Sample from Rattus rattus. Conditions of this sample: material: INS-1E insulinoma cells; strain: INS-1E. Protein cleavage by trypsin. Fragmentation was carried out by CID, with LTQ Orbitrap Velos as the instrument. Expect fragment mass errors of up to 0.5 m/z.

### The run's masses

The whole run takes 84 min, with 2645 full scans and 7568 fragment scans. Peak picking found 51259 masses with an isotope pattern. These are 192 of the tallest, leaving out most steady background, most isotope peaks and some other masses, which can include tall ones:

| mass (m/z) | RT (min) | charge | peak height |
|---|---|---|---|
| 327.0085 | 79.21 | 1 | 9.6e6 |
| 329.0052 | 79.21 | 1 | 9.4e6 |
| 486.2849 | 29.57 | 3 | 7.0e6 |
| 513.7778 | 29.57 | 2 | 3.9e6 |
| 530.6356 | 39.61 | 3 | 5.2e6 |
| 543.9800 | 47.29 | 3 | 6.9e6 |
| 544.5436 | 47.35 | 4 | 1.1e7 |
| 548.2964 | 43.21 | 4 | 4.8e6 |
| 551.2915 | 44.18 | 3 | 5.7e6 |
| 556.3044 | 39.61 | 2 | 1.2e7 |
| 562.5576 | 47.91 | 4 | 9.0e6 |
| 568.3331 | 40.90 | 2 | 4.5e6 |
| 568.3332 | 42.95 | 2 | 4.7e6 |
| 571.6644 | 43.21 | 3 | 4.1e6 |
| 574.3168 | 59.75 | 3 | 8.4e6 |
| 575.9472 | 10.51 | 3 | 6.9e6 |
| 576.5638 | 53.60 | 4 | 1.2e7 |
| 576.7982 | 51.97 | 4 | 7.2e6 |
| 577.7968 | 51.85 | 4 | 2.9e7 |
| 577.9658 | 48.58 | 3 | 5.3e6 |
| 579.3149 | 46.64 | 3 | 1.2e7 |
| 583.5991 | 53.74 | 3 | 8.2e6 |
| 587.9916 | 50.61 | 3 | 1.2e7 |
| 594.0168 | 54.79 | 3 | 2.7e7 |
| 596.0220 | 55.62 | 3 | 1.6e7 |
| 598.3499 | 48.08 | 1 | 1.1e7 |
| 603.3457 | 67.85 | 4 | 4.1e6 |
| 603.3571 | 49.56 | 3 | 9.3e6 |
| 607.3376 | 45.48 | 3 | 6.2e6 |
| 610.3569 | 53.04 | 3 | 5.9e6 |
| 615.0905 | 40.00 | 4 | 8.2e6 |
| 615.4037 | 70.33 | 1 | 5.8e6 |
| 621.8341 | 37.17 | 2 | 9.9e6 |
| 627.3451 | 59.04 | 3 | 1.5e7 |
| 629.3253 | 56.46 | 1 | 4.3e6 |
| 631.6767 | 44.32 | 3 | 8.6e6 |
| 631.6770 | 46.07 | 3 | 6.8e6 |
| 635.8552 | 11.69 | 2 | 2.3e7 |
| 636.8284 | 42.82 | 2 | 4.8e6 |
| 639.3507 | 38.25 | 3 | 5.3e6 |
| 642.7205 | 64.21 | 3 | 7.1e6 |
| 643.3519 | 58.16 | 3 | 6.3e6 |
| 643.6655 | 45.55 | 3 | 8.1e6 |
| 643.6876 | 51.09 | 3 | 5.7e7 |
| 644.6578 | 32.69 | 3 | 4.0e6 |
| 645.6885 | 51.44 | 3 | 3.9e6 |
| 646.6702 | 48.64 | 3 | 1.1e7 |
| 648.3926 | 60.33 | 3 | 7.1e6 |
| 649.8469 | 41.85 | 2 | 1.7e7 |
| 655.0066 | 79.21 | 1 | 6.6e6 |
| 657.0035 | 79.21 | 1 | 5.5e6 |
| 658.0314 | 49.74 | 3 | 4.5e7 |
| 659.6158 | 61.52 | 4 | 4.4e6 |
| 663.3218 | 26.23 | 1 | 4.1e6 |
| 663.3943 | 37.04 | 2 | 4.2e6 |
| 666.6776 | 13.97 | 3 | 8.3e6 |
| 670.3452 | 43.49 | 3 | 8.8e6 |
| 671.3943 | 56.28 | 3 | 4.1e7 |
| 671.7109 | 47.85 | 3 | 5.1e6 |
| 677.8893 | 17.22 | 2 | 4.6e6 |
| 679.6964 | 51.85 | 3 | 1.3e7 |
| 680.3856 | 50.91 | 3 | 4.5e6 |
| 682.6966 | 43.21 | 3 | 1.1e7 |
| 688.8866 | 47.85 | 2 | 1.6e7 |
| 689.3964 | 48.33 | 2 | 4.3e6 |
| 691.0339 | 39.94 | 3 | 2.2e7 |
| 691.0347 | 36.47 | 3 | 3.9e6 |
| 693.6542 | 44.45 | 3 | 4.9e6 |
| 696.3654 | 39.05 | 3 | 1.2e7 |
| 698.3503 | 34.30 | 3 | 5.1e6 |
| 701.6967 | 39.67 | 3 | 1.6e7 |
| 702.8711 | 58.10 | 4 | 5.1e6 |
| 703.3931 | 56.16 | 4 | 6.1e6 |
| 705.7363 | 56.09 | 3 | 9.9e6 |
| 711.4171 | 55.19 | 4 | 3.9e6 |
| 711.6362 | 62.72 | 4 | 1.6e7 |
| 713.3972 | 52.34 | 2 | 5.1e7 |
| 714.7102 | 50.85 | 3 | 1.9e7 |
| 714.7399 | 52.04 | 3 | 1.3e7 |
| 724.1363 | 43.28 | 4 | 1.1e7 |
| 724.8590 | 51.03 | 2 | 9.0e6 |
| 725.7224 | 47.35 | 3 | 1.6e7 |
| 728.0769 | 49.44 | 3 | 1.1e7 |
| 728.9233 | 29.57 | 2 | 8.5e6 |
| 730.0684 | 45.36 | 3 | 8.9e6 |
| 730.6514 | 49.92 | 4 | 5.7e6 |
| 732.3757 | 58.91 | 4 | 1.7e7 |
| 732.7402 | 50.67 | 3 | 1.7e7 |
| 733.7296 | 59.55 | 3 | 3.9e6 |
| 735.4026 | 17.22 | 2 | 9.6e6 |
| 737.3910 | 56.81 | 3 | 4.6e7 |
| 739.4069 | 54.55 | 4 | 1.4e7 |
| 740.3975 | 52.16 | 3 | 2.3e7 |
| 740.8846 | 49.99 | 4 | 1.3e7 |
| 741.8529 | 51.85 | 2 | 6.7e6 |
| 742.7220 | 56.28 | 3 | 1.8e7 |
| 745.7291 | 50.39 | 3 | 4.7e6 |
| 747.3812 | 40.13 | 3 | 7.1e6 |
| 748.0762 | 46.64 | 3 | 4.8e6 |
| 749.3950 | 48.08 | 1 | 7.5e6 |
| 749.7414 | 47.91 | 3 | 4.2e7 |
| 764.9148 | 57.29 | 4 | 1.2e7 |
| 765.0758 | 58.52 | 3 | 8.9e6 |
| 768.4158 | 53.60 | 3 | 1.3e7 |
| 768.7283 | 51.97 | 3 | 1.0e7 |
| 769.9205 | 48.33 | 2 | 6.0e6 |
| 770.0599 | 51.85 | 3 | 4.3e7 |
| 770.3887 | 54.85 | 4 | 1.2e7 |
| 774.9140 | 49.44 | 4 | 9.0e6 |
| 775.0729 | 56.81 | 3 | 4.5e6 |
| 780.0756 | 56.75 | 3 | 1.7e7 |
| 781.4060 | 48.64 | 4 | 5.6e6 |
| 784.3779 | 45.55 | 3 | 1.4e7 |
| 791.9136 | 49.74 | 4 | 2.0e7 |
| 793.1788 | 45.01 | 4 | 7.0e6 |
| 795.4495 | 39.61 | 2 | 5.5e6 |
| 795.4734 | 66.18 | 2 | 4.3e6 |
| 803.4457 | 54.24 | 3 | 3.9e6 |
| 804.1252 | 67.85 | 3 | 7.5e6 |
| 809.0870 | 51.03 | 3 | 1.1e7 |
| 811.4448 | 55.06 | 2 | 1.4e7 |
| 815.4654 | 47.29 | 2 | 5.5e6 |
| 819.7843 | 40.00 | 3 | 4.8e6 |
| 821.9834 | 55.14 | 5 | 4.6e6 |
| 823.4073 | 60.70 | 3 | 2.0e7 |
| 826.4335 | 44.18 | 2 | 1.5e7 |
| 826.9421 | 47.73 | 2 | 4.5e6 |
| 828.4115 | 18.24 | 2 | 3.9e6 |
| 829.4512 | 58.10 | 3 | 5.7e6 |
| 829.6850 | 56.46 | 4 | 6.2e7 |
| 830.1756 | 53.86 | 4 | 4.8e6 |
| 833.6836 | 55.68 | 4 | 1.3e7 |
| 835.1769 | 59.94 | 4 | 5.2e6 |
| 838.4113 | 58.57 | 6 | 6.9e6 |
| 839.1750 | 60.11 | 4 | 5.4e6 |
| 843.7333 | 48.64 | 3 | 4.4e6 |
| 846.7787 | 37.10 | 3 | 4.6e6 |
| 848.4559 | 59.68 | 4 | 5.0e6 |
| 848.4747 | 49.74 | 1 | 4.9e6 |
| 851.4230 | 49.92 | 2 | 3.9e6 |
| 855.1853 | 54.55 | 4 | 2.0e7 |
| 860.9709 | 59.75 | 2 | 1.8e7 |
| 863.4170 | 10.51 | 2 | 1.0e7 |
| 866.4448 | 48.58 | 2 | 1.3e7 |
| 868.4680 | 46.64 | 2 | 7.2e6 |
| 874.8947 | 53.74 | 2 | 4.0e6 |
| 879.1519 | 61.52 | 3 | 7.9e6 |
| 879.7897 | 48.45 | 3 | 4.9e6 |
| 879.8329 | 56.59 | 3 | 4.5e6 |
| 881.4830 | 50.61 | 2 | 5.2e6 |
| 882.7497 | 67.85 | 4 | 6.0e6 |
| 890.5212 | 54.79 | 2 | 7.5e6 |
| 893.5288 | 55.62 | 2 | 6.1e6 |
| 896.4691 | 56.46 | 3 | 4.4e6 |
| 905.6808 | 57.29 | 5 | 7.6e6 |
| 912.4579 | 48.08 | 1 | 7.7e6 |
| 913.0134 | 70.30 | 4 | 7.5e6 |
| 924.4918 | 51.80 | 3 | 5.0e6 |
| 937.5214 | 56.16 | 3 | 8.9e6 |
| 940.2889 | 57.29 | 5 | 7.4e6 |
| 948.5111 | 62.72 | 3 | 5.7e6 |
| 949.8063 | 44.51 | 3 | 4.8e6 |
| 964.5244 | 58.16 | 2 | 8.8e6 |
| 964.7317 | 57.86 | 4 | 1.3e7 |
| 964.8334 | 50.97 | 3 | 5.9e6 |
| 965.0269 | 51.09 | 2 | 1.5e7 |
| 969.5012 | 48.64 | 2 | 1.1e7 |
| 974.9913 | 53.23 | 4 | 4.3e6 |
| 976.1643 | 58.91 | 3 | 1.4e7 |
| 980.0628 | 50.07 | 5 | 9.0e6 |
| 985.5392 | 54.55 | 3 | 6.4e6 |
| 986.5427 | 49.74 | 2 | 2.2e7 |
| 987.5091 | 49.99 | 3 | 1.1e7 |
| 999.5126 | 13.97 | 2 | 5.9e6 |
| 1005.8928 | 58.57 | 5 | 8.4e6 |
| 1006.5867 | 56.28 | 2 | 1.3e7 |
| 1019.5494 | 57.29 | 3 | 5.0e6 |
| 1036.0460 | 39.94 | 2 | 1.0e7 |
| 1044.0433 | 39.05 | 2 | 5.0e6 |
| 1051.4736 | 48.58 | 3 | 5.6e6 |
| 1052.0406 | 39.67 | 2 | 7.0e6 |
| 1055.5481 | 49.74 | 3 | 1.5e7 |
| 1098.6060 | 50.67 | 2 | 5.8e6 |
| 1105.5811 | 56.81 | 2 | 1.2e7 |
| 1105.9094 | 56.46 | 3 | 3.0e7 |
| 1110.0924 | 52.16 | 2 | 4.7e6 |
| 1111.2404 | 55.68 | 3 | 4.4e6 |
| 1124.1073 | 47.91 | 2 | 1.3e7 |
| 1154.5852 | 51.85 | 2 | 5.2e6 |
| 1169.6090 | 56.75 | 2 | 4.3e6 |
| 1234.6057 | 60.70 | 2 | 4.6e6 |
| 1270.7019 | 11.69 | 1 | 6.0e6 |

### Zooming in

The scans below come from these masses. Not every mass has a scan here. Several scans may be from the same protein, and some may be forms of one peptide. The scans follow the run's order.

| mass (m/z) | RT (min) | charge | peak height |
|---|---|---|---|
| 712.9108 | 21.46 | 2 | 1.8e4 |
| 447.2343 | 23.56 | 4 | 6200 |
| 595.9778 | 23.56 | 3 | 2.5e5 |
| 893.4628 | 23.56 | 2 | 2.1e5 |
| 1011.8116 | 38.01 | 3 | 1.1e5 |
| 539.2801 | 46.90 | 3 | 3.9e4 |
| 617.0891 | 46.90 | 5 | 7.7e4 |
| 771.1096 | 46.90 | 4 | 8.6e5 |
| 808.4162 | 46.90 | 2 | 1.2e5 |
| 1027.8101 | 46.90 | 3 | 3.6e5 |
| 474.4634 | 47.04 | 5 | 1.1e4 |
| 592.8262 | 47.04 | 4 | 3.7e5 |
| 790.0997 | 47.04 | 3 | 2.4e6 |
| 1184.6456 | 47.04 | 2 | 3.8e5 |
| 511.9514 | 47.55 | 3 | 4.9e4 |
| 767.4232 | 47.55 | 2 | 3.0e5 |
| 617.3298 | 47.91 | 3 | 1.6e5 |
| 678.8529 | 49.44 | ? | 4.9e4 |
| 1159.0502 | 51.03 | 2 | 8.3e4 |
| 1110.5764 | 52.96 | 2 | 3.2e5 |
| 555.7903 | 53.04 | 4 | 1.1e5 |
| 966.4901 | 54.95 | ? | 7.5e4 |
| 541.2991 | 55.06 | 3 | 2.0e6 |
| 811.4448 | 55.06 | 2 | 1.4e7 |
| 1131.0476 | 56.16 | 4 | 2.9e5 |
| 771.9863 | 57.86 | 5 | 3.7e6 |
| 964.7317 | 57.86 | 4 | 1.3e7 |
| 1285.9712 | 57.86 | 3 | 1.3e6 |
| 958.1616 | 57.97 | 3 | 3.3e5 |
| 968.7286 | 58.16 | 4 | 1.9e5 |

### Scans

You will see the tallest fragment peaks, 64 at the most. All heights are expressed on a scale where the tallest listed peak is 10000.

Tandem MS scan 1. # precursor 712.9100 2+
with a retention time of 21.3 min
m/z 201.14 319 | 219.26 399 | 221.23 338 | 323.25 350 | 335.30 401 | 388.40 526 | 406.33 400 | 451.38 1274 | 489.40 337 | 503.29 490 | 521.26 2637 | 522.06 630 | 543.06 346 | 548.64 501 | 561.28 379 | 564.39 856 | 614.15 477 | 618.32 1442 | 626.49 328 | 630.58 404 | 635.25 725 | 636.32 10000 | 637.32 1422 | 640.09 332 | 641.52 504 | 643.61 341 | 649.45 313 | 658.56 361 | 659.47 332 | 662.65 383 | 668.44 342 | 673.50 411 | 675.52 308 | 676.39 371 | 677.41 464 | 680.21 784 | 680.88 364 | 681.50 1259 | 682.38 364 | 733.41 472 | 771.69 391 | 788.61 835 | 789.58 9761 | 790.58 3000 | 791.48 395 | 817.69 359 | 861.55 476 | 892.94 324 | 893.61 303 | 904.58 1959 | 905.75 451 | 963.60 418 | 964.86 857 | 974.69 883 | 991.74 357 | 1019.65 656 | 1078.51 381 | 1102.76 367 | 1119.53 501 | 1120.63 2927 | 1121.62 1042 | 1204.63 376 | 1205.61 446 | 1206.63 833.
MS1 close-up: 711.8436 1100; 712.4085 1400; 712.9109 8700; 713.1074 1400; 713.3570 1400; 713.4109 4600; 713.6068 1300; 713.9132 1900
Peak identities: 451.38 -> y1 +K(itraq8), 564.39 -> y2 +L, 789.58 -> y4 +PQ, 904.58 -> y5 +D, 1019.65 -> y6 +D, 406.33 -> b1 +(itraq8)-T, 521.26 -> b2 +D, 636.32 -> b3 +D, 733.41 -> b4 +P, 861.55 -> b5 +Q, 974.69 -> b6 +L, 675.52 -> y3-NH3, 503.29 -> b2-H2O, 618.32 -> b3-H2O, 637.32 -> b3 isotope, 790.58 -> y4 isotope, 905.75 -> y5 isotope
Candidate: (itraq8)-TDDPQLK(itraq8)
Reliability: low, 50%
Other candidates: (itraq8)-TDDPQIK(itraq8) [low, 50%]
The I/L forms fit the peaks equally well.

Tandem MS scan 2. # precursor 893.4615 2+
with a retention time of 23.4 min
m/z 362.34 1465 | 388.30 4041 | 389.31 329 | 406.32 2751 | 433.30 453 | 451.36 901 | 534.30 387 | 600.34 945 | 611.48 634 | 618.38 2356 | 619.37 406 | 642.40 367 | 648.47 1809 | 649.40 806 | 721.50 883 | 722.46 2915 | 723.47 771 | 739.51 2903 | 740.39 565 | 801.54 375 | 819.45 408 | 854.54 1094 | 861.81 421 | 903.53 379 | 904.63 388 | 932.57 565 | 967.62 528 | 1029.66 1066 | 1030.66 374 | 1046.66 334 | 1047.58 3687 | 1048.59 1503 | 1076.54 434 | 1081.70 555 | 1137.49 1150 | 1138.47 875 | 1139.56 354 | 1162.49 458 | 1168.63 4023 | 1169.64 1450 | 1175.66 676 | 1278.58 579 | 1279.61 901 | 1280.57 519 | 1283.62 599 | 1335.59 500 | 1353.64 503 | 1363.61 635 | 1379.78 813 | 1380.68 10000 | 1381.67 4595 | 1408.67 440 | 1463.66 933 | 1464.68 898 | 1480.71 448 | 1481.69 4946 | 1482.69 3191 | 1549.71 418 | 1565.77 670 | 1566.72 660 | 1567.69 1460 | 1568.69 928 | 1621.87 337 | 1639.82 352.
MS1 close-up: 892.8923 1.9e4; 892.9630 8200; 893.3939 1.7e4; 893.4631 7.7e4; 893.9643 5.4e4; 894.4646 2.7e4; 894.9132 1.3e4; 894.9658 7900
Peak identities: 451.36 -> y1 +K(itraq8), 611.48 -> y2 +C(cam), 739.51 -> y3 +Q, 854.54 -> y4 +D, 967.62 -> y5 +L, 1081.70 -> y6 +N, 1168.63 -> y7 +S, 1283.62 -> y8 +D, 642.40 -> y8^2, 1380.68 -> y9 +P, 406.32 -> b1 +(itraq8)-T, 618.38 -> b3 +PD, 819.45 -> b5 +SN, 932.57 -> b6 +L, 1047.58 -> b7 +D, 1175.66 -> b8 +Q, 1335.59 -> b9 +C(cam), 433.30 -> y1-H2O, 721.50 -> y3-H2O, 722.46 -> y3-NH3, 1363.61 -> y9-NH3, 600.34 -> b3-H2O, 801.54 -> b5-H2O, 1029.66 -> b7-H2O, 904.63 -> a6, 619.37 -> b3 isotope, 723.47 -> y3-NH3 isotope, 740.39 -> y3 isotope, 1048.59 -> b7 isotope, 1169.64 -> y7 isotope, 1381.67 -> y9 isotope
Candidate: (itraq8)-TPDSNLDQC(cam)K(itraq8)
Reliability: high, 99%

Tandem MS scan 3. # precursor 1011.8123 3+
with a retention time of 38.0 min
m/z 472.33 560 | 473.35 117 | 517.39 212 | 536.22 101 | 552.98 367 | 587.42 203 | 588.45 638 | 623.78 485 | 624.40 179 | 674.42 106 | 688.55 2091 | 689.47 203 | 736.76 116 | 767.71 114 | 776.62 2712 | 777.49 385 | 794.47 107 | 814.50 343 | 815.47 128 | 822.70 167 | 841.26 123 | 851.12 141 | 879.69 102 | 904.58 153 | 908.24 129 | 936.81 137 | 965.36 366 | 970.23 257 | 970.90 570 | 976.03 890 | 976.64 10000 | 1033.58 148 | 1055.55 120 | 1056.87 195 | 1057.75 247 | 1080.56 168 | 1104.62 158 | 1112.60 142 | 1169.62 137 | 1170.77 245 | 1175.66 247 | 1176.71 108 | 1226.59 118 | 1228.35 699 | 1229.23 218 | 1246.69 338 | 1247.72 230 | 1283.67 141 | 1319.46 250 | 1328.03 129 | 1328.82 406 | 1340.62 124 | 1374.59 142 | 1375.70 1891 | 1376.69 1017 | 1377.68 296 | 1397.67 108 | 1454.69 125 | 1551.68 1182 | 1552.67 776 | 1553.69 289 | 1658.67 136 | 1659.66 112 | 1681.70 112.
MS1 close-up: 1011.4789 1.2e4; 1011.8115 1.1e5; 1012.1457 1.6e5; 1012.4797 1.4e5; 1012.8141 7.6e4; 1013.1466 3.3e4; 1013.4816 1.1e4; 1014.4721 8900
Peak identities: no assignments
Candidate: unidentified

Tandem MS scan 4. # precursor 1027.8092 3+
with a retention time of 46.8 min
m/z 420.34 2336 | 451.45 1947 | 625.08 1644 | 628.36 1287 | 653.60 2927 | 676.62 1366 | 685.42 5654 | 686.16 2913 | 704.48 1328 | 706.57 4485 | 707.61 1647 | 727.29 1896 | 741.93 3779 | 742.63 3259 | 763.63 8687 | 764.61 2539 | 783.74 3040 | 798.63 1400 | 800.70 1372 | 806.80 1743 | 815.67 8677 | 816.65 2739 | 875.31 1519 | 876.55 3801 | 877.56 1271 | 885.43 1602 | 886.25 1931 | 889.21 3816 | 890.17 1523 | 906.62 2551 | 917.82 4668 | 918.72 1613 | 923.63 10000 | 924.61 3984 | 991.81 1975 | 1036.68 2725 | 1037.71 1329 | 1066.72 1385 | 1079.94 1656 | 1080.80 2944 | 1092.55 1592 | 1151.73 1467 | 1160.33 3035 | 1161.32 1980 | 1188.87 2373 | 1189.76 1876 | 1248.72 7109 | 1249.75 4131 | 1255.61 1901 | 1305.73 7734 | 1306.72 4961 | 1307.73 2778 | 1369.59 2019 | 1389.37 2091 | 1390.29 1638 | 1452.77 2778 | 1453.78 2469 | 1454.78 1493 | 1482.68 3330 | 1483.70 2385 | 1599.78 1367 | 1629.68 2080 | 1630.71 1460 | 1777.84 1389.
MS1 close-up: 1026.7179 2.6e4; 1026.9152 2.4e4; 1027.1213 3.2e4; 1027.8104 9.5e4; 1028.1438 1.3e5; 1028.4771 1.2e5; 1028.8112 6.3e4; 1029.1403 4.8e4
Peak identities: 451.45 -> y1 +K(itraq8), 706.57 -> y4 +PGT, 763.63 -> y5 +G, 923.63 -> y6 +C(cam), 1036.68 -> y7 +I, 1151.73 -> y8 +D, 1248.72 -> y9 +P, 625.08 -> y9^2, 1305.73 -> y10 +G, 653.60 -> y10^2, 1452.77 -> y11 +F, 727.29 -> y11^2, 1599.78 -> y12 +M(ox), 800.70 -> y12^2, 420.34 -> b1 +(itraq8)-D, 704.48 -> b3 +M(ox)H, 876.55 -> b5 +GD, 1092.55 -> b7 +SE, 1255.61 -> b8 +Y, 628.36 -> b8^2, 1369.59 -> b9 +N, 685.42 -> b9^2, 1482.68 -> b10 +I, 741.93 -> b10^2, 1629.68 -> b11 +M(ox), 815.67 -> b11^2, 889.21 -> b12^2 +F, 917.82 -> b13^2 +G, 1079.94 -> b16^2 +PDI, 1160.33 -> b17^2 +C(cam), 1188.87 -> b18^2 +G, 906.62 -> y6-NH3, 707.61 -> y4 isotope, 764.61 -> y5 isotope, 877.56 -> b5 isotope, 924.61 -> y6 isotope, 1037.71 -> y7 isotope, 1249.75 -> y9 isotope, 1306.72 -> y10 isotope, 1453.78 -> y11 isotope, 1483.70 -> b10 isotope, 1630.71 -> b11 isotope
Candidate: (itraq8)-DM(ox)HGDSEYNIM(ox)FGPDIC(cam)GPGTK(itraq8)
Reliability: high, 99%

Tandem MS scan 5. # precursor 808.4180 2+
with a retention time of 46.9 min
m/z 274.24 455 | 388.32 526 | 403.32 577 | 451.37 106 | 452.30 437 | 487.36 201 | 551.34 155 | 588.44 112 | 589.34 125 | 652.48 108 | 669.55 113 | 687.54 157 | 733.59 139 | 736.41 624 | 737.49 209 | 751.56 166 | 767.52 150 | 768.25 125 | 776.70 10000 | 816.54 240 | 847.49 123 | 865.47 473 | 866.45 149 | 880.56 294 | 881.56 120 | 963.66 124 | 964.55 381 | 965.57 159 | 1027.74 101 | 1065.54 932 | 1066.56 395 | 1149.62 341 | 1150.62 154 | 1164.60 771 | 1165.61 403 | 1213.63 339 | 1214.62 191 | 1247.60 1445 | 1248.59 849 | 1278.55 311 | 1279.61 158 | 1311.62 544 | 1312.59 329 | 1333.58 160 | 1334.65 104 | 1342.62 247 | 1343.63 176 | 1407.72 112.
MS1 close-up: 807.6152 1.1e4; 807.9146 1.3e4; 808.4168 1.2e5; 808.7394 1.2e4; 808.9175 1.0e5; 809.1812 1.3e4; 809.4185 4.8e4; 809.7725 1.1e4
Peak identities: 274.24 -> y2 +VR, 403.32 -> y3 +E, 736.41 -> y6 +FAD, 865.47 -> y7 +E, 964.55 -> y8 +V, 1065.54 -> y9 +T, 1164.60 -> y10 +V, 452.30 -> b1 +(itraq8)-M(ox), 880.56 -> b5, 1213.63 -> b8 +FAD, 1342.62 -> b9 +E, 737.49 -> y6 isotope, 866.45 -> y7 isotope, 881.56 -> b5 isotope, 965.57 -> y8 isotope, 1066.56 -> y9 isotope, 1165.61 -> y10 isotope, 1214.62 -> b8 isotope, 1343.63 -> b9 isotope
Candidate: (itraq8)-M(ox)VTVEFADEVR
Reliability: high, 99%

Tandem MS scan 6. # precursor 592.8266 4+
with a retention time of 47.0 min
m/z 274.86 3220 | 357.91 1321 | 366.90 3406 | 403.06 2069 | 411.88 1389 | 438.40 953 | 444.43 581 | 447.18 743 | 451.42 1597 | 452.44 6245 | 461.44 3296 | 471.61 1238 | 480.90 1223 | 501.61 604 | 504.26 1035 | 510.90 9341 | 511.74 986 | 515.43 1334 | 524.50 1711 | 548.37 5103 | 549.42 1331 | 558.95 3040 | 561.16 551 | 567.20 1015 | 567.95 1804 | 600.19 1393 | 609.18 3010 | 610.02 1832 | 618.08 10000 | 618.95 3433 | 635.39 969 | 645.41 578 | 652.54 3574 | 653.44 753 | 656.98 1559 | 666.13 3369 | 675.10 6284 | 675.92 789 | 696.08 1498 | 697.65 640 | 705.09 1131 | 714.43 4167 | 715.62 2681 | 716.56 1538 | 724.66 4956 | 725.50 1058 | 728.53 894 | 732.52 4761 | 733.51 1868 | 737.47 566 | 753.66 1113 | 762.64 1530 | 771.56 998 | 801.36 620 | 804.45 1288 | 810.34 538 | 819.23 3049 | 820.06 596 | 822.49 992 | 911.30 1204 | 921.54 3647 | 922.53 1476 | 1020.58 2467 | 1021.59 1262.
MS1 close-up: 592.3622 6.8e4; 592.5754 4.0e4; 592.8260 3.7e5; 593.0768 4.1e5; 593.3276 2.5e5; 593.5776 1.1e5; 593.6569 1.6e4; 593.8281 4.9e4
Peak identities: 451.42 -> y1 +K(itraq8), 548.37 -> y2 +P, 274.86 -> y2^2, 635.39 -> y3 +S, 732.52 -> y4 +P, 366.90 -> y4^2, 480.90 -> y6^2 +DL, 524.50 -> y7^2 +S, 675.10 -> y10^2 +ITS, 724.66 -> y11^2 +V, 452.44 -> b1 +(itraq8)-M(ox), 822.49 -> b5, 921.54 -> b6 +V, 1020.58 -> b7 +V, 618.08 -> b9^2 +IT, 705.09 -> b11^2 +SS, 762.64 -> b12^2 +D, 819.23 -> b13^2 +L, 911.30 -> b15^2 +PS, 804.45 -> b5-H2O, 652.54 -> b10-H2O^2, 696.08 -> b11-H2O^2, 753.66 -> b12-H2O^2, 549.42 -> y2 isotope, 733.51 -> y4 isotope, 922.53 -> b6 isotope, 1021.59 -> b7 isotope
Candidate: (itraq8)-M(ox)GPDTVVITSSDLPSPK(itraq8)
Reliability: high, 99%

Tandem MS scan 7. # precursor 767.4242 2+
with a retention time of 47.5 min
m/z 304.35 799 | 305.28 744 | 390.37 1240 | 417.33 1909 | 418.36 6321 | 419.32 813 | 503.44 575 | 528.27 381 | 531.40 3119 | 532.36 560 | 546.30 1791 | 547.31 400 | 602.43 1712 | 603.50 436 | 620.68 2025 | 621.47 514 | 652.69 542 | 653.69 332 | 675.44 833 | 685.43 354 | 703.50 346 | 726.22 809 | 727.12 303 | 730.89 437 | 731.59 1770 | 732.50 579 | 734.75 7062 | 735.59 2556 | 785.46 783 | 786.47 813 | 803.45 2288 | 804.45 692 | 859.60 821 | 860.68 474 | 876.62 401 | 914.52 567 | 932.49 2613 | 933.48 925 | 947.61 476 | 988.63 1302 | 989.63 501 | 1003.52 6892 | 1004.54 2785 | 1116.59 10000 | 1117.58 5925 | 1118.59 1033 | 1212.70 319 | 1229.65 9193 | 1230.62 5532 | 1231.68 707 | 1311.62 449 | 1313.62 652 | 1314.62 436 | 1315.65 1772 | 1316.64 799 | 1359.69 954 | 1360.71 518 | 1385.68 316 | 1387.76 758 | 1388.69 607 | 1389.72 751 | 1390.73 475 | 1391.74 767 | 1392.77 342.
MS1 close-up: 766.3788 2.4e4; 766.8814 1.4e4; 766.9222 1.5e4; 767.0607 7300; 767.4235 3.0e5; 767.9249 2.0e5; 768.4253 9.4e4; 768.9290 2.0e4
Peak identities: 304.35 -> y2 +ER, 417.33 -> y3 +L, 546.30 -> y4 +E, 675.44 -> y5 +E, 803.45 -> y6 +Q, 932.49 -> y7 +E, 1003.52 -> y8 +A, 1116.59 -> y9 +L, 418.36 -> b1 +(itraq8)-L, 531.40 -> b2 +L, 602.43 -> b3 +A, 731.59 -> b4 +E, 859.60 -> b5 +Q, 988.63 -> b6 +E, 1359.69 -> b9 +ELE, 528.27 -> y4-H2O, 785.46 -> y6-H2O, 786.47 -> y6-NH3, 914.52 -> y7-H2O, 1212.70 -> b8-H2O, 390.37 -> a1, 503.44 -> a2, 703.50 -> a4, 419.32 -> b1 isotope, 532.36 -> b2 isotope, 547.31 -> y4 isotope, 603.50 -> b3 isotope, 732.50 -> b4 isotope, 804.45 -> y6 isotope, 860.68 -> b5 isotope, 933.48 -> y7 isotope, 989.63 -> b6 isotope, 1004.54 -> y8 isotope, 1360.71 -> b9 isotope
Candidate: (itraq8)-LLAEQEELER
Reliability: high, 99%

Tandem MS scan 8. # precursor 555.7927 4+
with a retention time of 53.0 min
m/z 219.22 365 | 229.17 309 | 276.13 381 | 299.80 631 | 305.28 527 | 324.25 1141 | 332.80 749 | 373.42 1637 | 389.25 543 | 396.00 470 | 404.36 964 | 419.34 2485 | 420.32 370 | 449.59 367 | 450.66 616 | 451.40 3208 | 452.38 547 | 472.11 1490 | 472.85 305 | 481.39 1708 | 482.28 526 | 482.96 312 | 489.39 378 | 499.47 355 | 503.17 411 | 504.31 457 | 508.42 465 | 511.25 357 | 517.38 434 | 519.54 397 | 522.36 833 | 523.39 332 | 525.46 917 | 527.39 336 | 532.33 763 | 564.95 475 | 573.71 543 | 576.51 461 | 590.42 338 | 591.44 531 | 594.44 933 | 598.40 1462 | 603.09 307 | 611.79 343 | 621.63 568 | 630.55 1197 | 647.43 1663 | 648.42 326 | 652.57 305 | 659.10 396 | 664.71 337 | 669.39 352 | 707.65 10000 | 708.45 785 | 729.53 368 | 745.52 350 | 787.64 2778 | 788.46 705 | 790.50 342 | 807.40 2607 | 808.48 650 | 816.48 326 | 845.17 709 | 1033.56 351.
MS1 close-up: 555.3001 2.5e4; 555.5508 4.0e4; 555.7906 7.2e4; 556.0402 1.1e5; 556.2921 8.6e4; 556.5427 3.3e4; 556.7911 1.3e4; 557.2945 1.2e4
Peak identities: 451.40 -> y1 +K(itraq8), 598.40 -> y2 +M(ox), 745.52 -> y3 +F, 373.42 -> y3^2, 481.39 -> y5^2 +SE, 594.44 -> y7^2 +LI, 659.10 -> y8^2 +E, 707.65 -> y9^2 +P, 787.64 -> y10^2 +C(cam), 419.34 -> b1 +(itraq8)-N, 532.33 -> b2 +L, 647.43 -> b3 +D, 324.25 -> b3^2, 807.40 -> b4 +C(cam), 404.36 -> b4^2, 1033.56 -> b6 +PE, 517.38 -> b6^2, 630.55 -> b8^2 +LI, 420.32 -> b1 isotope, 452.38 -> y1 isotope, 648.42 -> b3 isotope, 808.48 -> b4 isotope
Candidate: (itraq8)-NLDC(cam)PELISEFM(ox)K(itraq8)
Reliability: high, 99%

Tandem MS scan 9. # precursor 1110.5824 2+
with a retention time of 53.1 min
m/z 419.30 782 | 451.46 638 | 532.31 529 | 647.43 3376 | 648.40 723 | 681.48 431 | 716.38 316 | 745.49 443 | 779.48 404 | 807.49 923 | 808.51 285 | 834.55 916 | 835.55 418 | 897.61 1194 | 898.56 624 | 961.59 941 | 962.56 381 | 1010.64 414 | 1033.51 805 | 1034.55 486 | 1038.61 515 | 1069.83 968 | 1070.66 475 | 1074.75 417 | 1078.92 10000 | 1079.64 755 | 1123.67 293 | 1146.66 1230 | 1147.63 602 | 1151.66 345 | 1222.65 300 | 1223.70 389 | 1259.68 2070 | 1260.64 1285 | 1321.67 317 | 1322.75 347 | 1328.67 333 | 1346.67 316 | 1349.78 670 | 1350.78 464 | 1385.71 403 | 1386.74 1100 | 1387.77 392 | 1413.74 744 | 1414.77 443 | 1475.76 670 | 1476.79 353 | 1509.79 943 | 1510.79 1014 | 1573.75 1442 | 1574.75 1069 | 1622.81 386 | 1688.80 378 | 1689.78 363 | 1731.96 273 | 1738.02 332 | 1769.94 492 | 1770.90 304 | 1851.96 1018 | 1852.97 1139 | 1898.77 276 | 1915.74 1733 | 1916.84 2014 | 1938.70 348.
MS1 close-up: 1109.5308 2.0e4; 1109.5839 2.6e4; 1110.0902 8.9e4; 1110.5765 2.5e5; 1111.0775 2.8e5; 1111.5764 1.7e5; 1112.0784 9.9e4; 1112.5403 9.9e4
The same neutral mass as scan 8, at another charge and at about the same time. The peaks in common include scan 8's b1, b2, b3, b4, b6, y1 and y3.
Peak identities: 451.46 -> y1 +K(itraq8), 745.49 -> y3 +FM(ox), 961.59 -> y5 +SE, 1074.75 -> y6 +I, 1413.74 -> y9 +PEL, 1573.75 -> y10 +C(cam), 1688.80 -> y11 +D, 419.30 -> b1 +(itraq8)-N, 532.31 -> b2 +L, 647.43 -> b3 +D, 807.49 -> b4 +C(cam), 1033.51 -> b6 +PE, 1146.66 -> b7 +L, 1259.68 -> b8 +I, 1346.67 -> b9 +S, 1475.76 -> b10 +E, 1622.81 -> b11 +F, 1769.94 -> b12 +M(ox), 1328.67 -> b9-H2O, 779.48 -> a4, 648.40 -> b3 isotope, 808.51 -> b4 isotope, 962.56 -> y5 isotope, 1034.55 -> b6 isotope, 1147.63 -> b7 isotope, 1260.64 -> b8 isotope, 1414.77 -> y9 isotope, 1476.79 -> b10 isotope, 1574.75 -> y10 isotope, 1689.78 -> y11 isotope, 1770.90 -> b12 isotope
Candidate: (itraq8)-NLDC(cam)PELISEFM(ox)K(itraq8)
Reliability: fairly high, 90%

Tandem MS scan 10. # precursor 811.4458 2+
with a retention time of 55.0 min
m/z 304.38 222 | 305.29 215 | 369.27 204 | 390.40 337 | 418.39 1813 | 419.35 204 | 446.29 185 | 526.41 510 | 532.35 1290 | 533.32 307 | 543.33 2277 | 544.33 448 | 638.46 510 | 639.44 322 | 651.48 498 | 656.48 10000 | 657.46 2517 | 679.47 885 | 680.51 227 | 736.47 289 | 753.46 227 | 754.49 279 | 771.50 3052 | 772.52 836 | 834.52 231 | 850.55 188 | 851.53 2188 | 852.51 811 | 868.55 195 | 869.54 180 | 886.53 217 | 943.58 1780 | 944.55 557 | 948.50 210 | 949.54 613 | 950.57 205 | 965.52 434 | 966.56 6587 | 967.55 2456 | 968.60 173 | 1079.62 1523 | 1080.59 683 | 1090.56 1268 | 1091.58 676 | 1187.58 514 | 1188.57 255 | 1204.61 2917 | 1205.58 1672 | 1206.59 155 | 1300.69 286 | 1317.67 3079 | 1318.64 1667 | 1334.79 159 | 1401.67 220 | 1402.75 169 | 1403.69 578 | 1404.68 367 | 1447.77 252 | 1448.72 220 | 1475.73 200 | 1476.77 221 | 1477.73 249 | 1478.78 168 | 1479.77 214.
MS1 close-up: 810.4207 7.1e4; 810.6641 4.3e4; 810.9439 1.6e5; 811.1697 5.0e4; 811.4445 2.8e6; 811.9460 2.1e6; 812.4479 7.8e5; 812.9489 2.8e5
Peak identities: 446.29 -> y4, 543.33 -> y5 +P, 656.48 -> y6 +I, 771.50 -> y7 +D, 886.53 -> y8 +D, 943.58 -> y9 +G, 1090.56 -> y10 +F, 1204.61 -> y11 +N, 418.39 -> b1 +(itraq8)-L, 532.35 -> b2 +N, 679.47 -> b3 +F, 736.47 -> b4 +G, 851.53 -> b5 +D, 966.56 -> b6 +D, 1079.62 -> b7 +I, 1334.79 -> b10 +PSA, 1447.77 -> b11 +L, 526.41 -> y5-NH3, 638.46 -> y6-H2O, 753.46 -> y7-H2O, 754.49 -> y7-NH3, 868.55 -> y8-H2O, 1187.58 -> y11-NH3, 834.52 -> b5-NH3, 948.50 -> b6-H2O, 949.54 -> b6-NH3, 1317.67 -> b10-NH3, 390.40 -> a1, 651.48 -> a3, 419.35 -> b1 isotope, 533.32 -> b2 isotope, 544.33 -> y5 isotope, 657.46 -> y6 isotope, 680.51 -> b3 isotope, 772.52 -> y7 isotope, 852.51 -> b5 isotope, 944.55 -> y9 isotope, 950.57 -> b6-NH3 isotope, 967.55 -> b6 isotope, 1080.59 -> b7 isotope, 1091.58 -> y10 isotope, 1188.57 -> y11-NH3 isotope, 1205.58 -> y11 isotope, 1318.64 -> b10-NH3 isotope, 1448.72 -> b11 isotope
Candidate: (itraq8)-LNFGDDIPSALR
Reliability: high, 99%

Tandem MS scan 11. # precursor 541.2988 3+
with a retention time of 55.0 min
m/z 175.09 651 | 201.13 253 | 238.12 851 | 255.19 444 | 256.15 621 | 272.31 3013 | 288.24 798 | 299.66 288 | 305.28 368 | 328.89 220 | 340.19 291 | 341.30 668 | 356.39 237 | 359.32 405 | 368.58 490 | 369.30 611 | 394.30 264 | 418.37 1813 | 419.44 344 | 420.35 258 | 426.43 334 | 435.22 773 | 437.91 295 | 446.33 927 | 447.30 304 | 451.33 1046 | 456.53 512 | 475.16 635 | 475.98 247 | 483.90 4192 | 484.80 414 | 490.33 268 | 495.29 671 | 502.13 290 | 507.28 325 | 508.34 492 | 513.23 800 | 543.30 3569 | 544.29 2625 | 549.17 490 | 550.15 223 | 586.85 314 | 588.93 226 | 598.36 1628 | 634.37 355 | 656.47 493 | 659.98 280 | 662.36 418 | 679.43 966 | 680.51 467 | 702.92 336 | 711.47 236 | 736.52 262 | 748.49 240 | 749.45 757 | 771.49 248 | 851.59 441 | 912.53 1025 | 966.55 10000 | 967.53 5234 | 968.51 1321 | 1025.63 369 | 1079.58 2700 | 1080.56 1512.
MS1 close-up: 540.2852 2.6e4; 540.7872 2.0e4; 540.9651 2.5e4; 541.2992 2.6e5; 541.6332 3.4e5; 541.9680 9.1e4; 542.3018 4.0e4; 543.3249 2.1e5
The same neutral mass as scan 10, in a different charge state and at about the same time. Shared peaks include that scan's b4, b5, b6, b7, y4, y5, y6 and y7.
Peak identities: 175.09 -> y1 +R, 288.24 -> y2 +L, 359.32 -> y3 +A, 446.33 -> y4 +S, 543.30 -> y5 +P, 272.31 -> y5^2, 656.47 -> y6 +I, 328.89 -> y6^2, 771.49 -> y7 +D, 418.37 -> b1 +(itraq8)-L, 679.43 -> b3 +NF, 736.52 -> b4 +G, 851.59 -> b5 +D, 966.55 -> b6 +D, 483.90 -> b6^2, 1079.58 -> b7 +I, 588.93 -> b8^2 +P, 341.30 -> y3-H2O, 419.44 -> b1 isotope, 447.30 -> y4 isotope, 680.51 -> b3 isotope, 967.53 -> b6 isotope, 1080.56 -> b7 isotope
Candidate: (itraq8)-LNFGDDIPSALR
Reliability: high, 99%

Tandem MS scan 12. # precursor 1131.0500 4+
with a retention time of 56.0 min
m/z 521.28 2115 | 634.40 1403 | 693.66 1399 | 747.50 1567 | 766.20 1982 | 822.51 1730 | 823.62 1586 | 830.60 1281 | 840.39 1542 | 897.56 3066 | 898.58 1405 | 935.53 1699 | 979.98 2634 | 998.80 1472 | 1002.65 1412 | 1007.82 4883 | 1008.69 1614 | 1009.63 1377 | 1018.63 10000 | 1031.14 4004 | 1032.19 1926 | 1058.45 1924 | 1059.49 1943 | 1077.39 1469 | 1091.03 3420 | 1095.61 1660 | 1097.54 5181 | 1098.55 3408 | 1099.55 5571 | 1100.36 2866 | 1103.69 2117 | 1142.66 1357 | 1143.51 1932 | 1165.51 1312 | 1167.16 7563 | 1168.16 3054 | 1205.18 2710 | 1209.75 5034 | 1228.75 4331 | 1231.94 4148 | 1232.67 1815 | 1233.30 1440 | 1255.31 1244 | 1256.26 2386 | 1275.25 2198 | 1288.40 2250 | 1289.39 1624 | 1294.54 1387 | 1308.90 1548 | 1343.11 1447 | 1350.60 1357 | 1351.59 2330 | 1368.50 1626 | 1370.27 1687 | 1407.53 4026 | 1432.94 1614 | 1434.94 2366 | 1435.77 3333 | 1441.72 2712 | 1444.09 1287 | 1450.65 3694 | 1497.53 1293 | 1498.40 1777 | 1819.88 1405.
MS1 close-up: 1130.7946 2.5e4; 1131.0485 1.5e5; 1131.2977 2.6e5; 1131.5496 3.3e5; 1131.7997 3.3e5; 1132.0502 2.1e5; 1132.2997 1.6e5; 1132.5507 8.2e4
Peak identities: no assignments
Candidate: no peptide assigned

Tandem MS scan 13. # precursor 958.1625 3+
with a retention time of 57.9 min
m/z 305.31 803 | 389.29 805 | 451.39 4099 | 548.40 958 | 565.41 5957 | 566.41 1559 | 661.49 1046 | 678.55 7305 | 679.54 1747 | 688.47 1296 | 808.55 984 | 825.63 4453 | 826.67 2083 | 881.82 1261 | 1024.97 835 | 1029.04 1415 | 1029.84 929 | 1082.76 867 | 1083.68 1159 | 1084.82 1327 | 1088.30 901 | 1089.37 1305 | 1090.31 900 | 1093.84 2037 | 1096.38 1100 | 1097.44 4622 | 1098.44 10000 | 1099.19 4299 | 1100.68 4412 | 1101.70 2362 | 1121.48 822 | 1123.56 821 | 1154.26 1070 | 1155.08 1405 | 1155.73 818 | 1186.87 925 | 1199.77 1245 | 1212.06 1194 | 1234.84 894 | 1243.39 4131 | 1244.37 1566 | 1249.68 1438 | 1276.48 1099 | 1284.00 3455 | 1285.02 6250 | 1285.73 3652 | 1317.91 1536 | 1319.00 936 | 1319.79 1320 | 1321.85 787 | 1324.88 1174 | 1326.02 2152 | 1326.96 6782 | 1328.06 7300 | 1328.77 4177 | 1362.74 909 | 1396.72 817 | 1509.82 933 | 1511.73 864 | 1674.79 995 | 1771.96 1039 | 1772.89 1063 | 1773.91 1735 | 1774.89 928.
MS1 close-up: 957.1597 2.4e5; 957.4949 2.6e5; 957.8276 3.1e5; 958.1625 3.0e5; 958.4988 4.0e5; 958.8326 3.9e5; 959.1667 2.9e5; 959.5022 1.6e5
Peak identities: no assignments
Candidate: none found

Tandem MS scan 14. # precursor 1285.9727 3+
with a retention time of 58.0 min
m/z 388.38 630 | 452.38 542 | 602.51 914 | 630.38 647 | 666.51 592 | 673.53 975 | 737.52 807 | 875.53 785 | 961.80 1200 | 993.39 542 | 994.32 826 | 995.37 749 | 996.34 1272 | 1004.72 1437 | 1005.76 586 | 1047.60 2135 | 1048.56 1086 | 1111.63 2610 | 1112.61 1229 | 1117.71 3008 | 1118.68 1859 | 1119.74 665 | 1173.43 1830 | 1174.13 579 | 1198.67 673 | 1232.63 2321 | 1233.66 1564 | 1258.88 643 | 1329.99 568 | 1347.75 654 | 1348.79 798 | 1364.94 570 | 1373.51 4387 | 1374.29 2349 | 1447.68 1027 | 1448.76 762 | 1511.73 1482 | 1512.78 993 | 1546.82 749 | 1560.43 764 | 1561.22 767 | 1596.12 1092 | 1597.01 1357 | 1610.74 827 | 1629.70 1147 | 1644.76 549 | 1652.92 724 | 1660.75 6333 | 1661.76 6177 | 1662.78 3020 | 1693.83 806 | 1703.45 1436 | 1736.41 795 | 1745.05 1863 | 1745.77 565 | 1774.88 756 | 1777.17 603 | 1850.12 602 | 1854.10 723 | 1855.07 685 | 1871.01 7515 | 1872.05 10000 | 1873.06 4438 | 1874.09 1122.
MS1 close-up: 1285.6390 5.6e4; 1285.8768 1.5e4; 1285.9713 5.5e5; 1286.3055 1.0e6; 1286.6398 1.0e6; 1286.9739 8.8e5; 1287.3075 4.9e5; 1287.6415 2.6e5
Peak identities: 630.38 -> y5, 1117.71 -> y9, 1232.63 -> y10 +D, 1347.75 -> y11 +D, 1660.75 -> y14 +PSE, 1871.01 -> y16 +PI, 1173.43 -> y20^2, 1329.99 -> y23^2 +PTD, 1373.51 -> y24^2 +S, 1560.43 -> y28^2, 1596.12 -> y29^2 +A, 452.38 -> b1 +(itraq8)-M(ox), 666.51 -> b3 +TI, 737.52 -> b4 +A, 1111.63 -> b8, 1198.67 -> b9 +S, 1511.73 -> b12 +PTD, 1610.74 -> b13 +V, 993.39 -> b16^2 +THH, 1546.82 -> y13-NH3, 1004.72 -> y17^2 or y8, 1693.83 -> b14-H2O or y31-H2O^2, 1112.61 -> b8 isotope, 1118.68 -> y9 isotope, 1233.66 -> y10 isotope, 1512.78 -> b12 isotope, 1661.76 -> y14 isotope, 1872.05 -> y16 isotope
Candidate: (itraq8)-M(ox)TIAGTTDSPTDVTHHPIPSEDDINFILNEVR
Reliability: fairly high, 90%

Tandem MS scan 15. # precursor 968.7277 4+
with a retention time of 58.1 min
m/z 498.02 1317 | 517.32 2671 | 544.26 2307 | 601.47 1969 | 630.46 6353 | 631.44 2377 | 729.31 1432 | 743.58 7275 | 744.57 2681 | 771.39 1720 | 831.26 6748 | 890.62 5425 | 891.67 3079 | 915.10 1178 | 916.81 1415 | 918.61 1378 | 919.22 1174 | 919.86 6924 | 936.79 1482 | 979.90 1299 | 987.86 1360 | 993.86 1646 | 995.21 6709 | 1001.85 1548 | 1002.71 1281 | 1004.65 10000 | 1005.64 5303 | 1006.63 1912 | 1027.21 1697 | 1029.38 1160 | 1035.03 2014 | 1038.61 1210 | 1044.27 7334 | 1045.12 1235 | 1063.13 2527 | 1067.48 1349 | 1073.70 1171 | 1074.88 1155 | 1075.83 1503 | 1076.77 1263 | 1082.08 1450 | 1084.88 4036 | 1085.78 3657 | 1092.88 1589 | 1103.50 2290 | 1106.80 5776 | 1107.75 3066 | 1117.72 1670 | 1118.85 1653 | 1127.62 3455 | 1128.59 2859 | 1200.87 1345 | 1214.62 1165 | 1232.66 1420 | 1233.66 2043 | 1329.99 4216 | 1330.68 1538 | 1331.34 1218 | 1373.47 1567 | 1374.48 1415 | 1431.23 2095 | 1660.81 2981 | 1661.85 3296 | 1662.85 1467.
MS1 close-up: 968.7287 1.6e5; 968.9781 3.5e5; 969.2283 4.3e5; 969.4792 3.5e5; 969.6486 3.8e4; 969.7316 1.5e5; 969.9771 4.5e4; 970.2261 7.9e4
Peak identities: 517.32 -> y4, 630.46 -> y5 +L, 743.58 -> y6 +I, 890.62 -> y7 +F, 1004.65 -> y8 +N, 1117.72 -> y9 +I, 1232.66 -> y10 +D, 1660.81 -> y14, 831.26 -> y14^2, 1329.99 -> y23^2, 1373.47 -> y24^2 +S, 1127.62 -> b8, 1214.62 -> b9 +S, 1001.85 -> b16^2, 1106.80 -> b18^2 +PI, 919.22 -> b23^3, 995.21 -> b25^3 +IN, 1044.27 -> b26^3 +F, 1233.66 -> b31^3, 631.44 -> y5 isotope, 744.57 -> y6 isotope, 891.67 -> y7 isotope, 1005.64 -> y8 isotope, 1128.59 -> b8 isotope, 1661.85 -> y14 isotope
Candidate: (itraq8)-M(diox)TIAGTTDSPTDVTHHPIPSEDDINFILNEVR
Reliability: very low, 35%

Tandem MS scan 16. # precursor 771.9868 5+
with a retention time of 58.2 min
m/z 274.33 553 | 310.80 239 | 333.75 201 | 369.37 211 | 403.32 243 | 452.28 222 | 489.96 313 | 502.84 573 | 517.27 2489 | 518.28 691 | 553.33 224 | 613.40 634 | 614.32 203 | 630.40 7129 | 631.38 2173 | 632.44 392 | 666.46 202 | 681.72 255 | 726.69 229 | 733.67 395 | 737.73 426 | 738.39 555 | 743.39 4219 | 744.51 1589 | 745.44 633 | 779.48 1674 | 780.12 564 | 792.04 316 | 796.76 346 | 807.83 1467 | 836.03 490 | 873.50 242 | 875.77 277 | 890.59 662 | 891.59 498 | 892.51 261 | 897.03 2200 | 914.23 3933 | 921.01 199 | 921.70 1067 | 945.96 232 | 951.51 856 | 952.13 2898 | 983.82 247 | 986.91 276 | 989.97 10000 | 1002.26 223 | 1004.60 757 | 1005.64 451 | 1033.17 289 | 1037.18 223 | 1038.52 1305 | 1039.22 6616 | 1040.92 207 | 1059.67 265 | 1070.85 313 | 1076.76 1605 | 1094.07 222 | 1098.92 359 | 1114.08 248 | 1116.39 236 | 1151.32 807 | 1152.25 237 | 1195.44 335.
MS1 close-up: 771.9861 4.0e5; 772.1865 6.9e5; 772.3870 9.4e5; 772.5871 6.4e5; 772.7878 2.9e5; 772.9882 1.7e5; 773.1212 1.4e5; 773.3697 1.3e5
Same neutral mass as scan 14, at another charge and at about the same time. Shared peaks include scan 14's b1, b3 and y5.
Peak identities: 274.33 -> y2 +VR, 403.32 -> y3 +E, 517.27 -> y4 +N, 630.40 -> y5 +L, 743.39 -> y6 +I, 890.59 -> y7 +F, 502.84 -> y8^2 +N, 452.28 -> b1 +(itraq8)-M(ox), 553.33 -> b2 +T, 666.46 -> b3 +I, 914.23 -> b23^3, 951.51 -> b24^3 +I, 1038.52 -> b26^3 +NF, 613.40 -> y5-NH3, 873.50 -> y7-NH3, 518.28 -> y4 isotope, 614.32 -> y5-NH3 isotope, 631.38 -> y5 isotope, 744.51 -> y6 isotope
Candidate: (itraq8)-M(ox)TIAGTTDSPTDVTHHPIPSEDDINFILNEVR
Reliability: fairly high, 90%

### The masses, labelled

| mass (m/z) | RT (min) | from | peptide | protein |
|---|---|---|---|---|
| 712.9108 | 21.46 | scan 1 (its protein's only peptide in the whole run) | (itraq8)-TDDPQLK(itraq8) (I or L uncertain) | Sumf1 (rests on one peptide) |
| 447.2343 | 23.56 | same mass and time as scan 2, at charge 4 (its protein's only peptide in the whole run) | (itraq8)-TPDSNLDQC(cam)K(itraq8) | Slc7a1 (rests on one peptide) |
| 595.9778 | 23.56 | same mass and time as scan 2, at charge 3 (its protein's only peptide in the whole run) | (itraq8)-TPDSNLDQC(cam)K(itraq8) | Slc7a1 (rests on one peptide) |
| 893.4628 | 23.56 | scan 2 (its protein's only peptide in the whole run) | (itraq8)-TPDSNLDQC(cam)K(itraq8) | Slc7a1 (rests on one peptide) |
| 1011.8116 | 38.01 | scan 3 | unknown | - |
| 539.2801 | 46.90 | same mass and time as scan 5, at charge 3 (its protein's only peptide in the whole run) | (itraq8)-M(ox)VTVEFADEVR | Fermt2 (rests on one peptide) |
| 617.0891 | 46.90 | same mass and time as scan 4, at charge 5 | (itraq8)-DM(ox)HGDSEYNIM(ox)FGPDIC(cam)GPGTK(itraq8) | Calr |
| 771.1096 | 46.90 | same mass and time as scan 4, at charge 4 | (itraq8)-DM(ox)HGDSEYNIM(ox)FGPDIC(cam)GPGTK(itraq8) | Calr |
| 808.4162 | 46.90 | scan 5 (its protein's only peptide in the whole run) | (itraq8)-M(ox)VTVEFADEVR | Fermt2 (rests on one peptide) |
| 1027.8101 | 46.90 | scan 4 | (itraq8)-DM(ox)HGDSEYNIM(ox)FGPDIC(cam)GPGTK(itraq8) | Calr |
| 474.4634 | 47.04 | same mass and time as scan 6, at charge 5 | (itraq8)-M(ox)GPDTVVITSSDLPSPK(itraq8) | Pdxk |
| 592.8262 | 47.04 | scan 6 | (itraq8)-M(ox)GPDTVVITSSDLPSPK(itraq8) | Pdxk |
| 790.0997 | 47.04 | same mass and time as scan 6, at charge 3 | (itraq8)-M(ox)GPDTVVITSSDLPSPK(itraq8) | Pdxk |
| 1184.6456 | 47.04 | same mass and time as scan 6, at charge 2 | (itraq8)-M(ox)GPDTVVITSSDLPSPK(itraq8) | Pdxk |
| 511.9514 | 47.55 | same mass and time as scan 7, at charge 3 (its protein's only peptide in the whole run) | (itraq8)-LLAEQEELER | Swap70 (rests on one peptide) |
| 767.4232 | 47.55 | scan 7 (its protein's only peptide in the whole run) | (itraq8)-LLAEQEELER | Swap70 (rests on one peptide) |
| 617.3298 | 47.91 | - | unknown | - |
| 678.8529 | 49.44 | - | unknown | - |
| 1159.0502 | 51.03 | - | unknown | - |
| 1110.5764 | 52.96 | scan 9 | (itraq8)-NLDC(cam)PELISEFM(ox)K(itraq8) | Cbx5 |
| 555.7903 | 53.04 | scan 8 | (itraq8)-NLDC(cam)PELISEFM(ox)K(itraq8) | Cbx5 |
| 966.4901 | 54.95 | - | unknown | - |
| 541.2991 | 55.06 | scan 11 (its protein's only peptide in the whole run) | (itraq8)-LNFGDDIPSALR | Stub1 (rests on one peptide) |
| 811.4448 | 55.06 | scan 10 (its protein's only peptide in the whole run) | (itraq8)-LNFGDDIPSALR | Stub1 (rests on one peptide) |
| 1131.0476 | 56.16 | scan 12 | unknown | - |
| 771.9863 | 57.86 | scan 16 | (itraq8)-M(ox)TIAGTTDSPTDVTHHPIPSEDDINFILNEVR | Gpd2 |
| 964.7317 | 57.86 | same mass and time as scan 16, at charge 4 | (itraq8)-M(ox)TIAGTTDSPTDVTHHPIPSEDDINFILNEVR | Gpd2 |
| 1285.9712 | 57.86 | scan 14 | (itraq8)-M(ox)TIAGTTDSPTDVTHHPIPSEDDINFILNEVR | Gpd2 |
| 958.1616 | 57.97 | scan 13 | unknown | - |
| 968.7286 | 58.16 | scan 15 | (itraq8)-M(diox)TIAGTTDSPTDVTHHPIPSEDDINFILNEVR (only a guess) | Gpd2, if the peptide is right |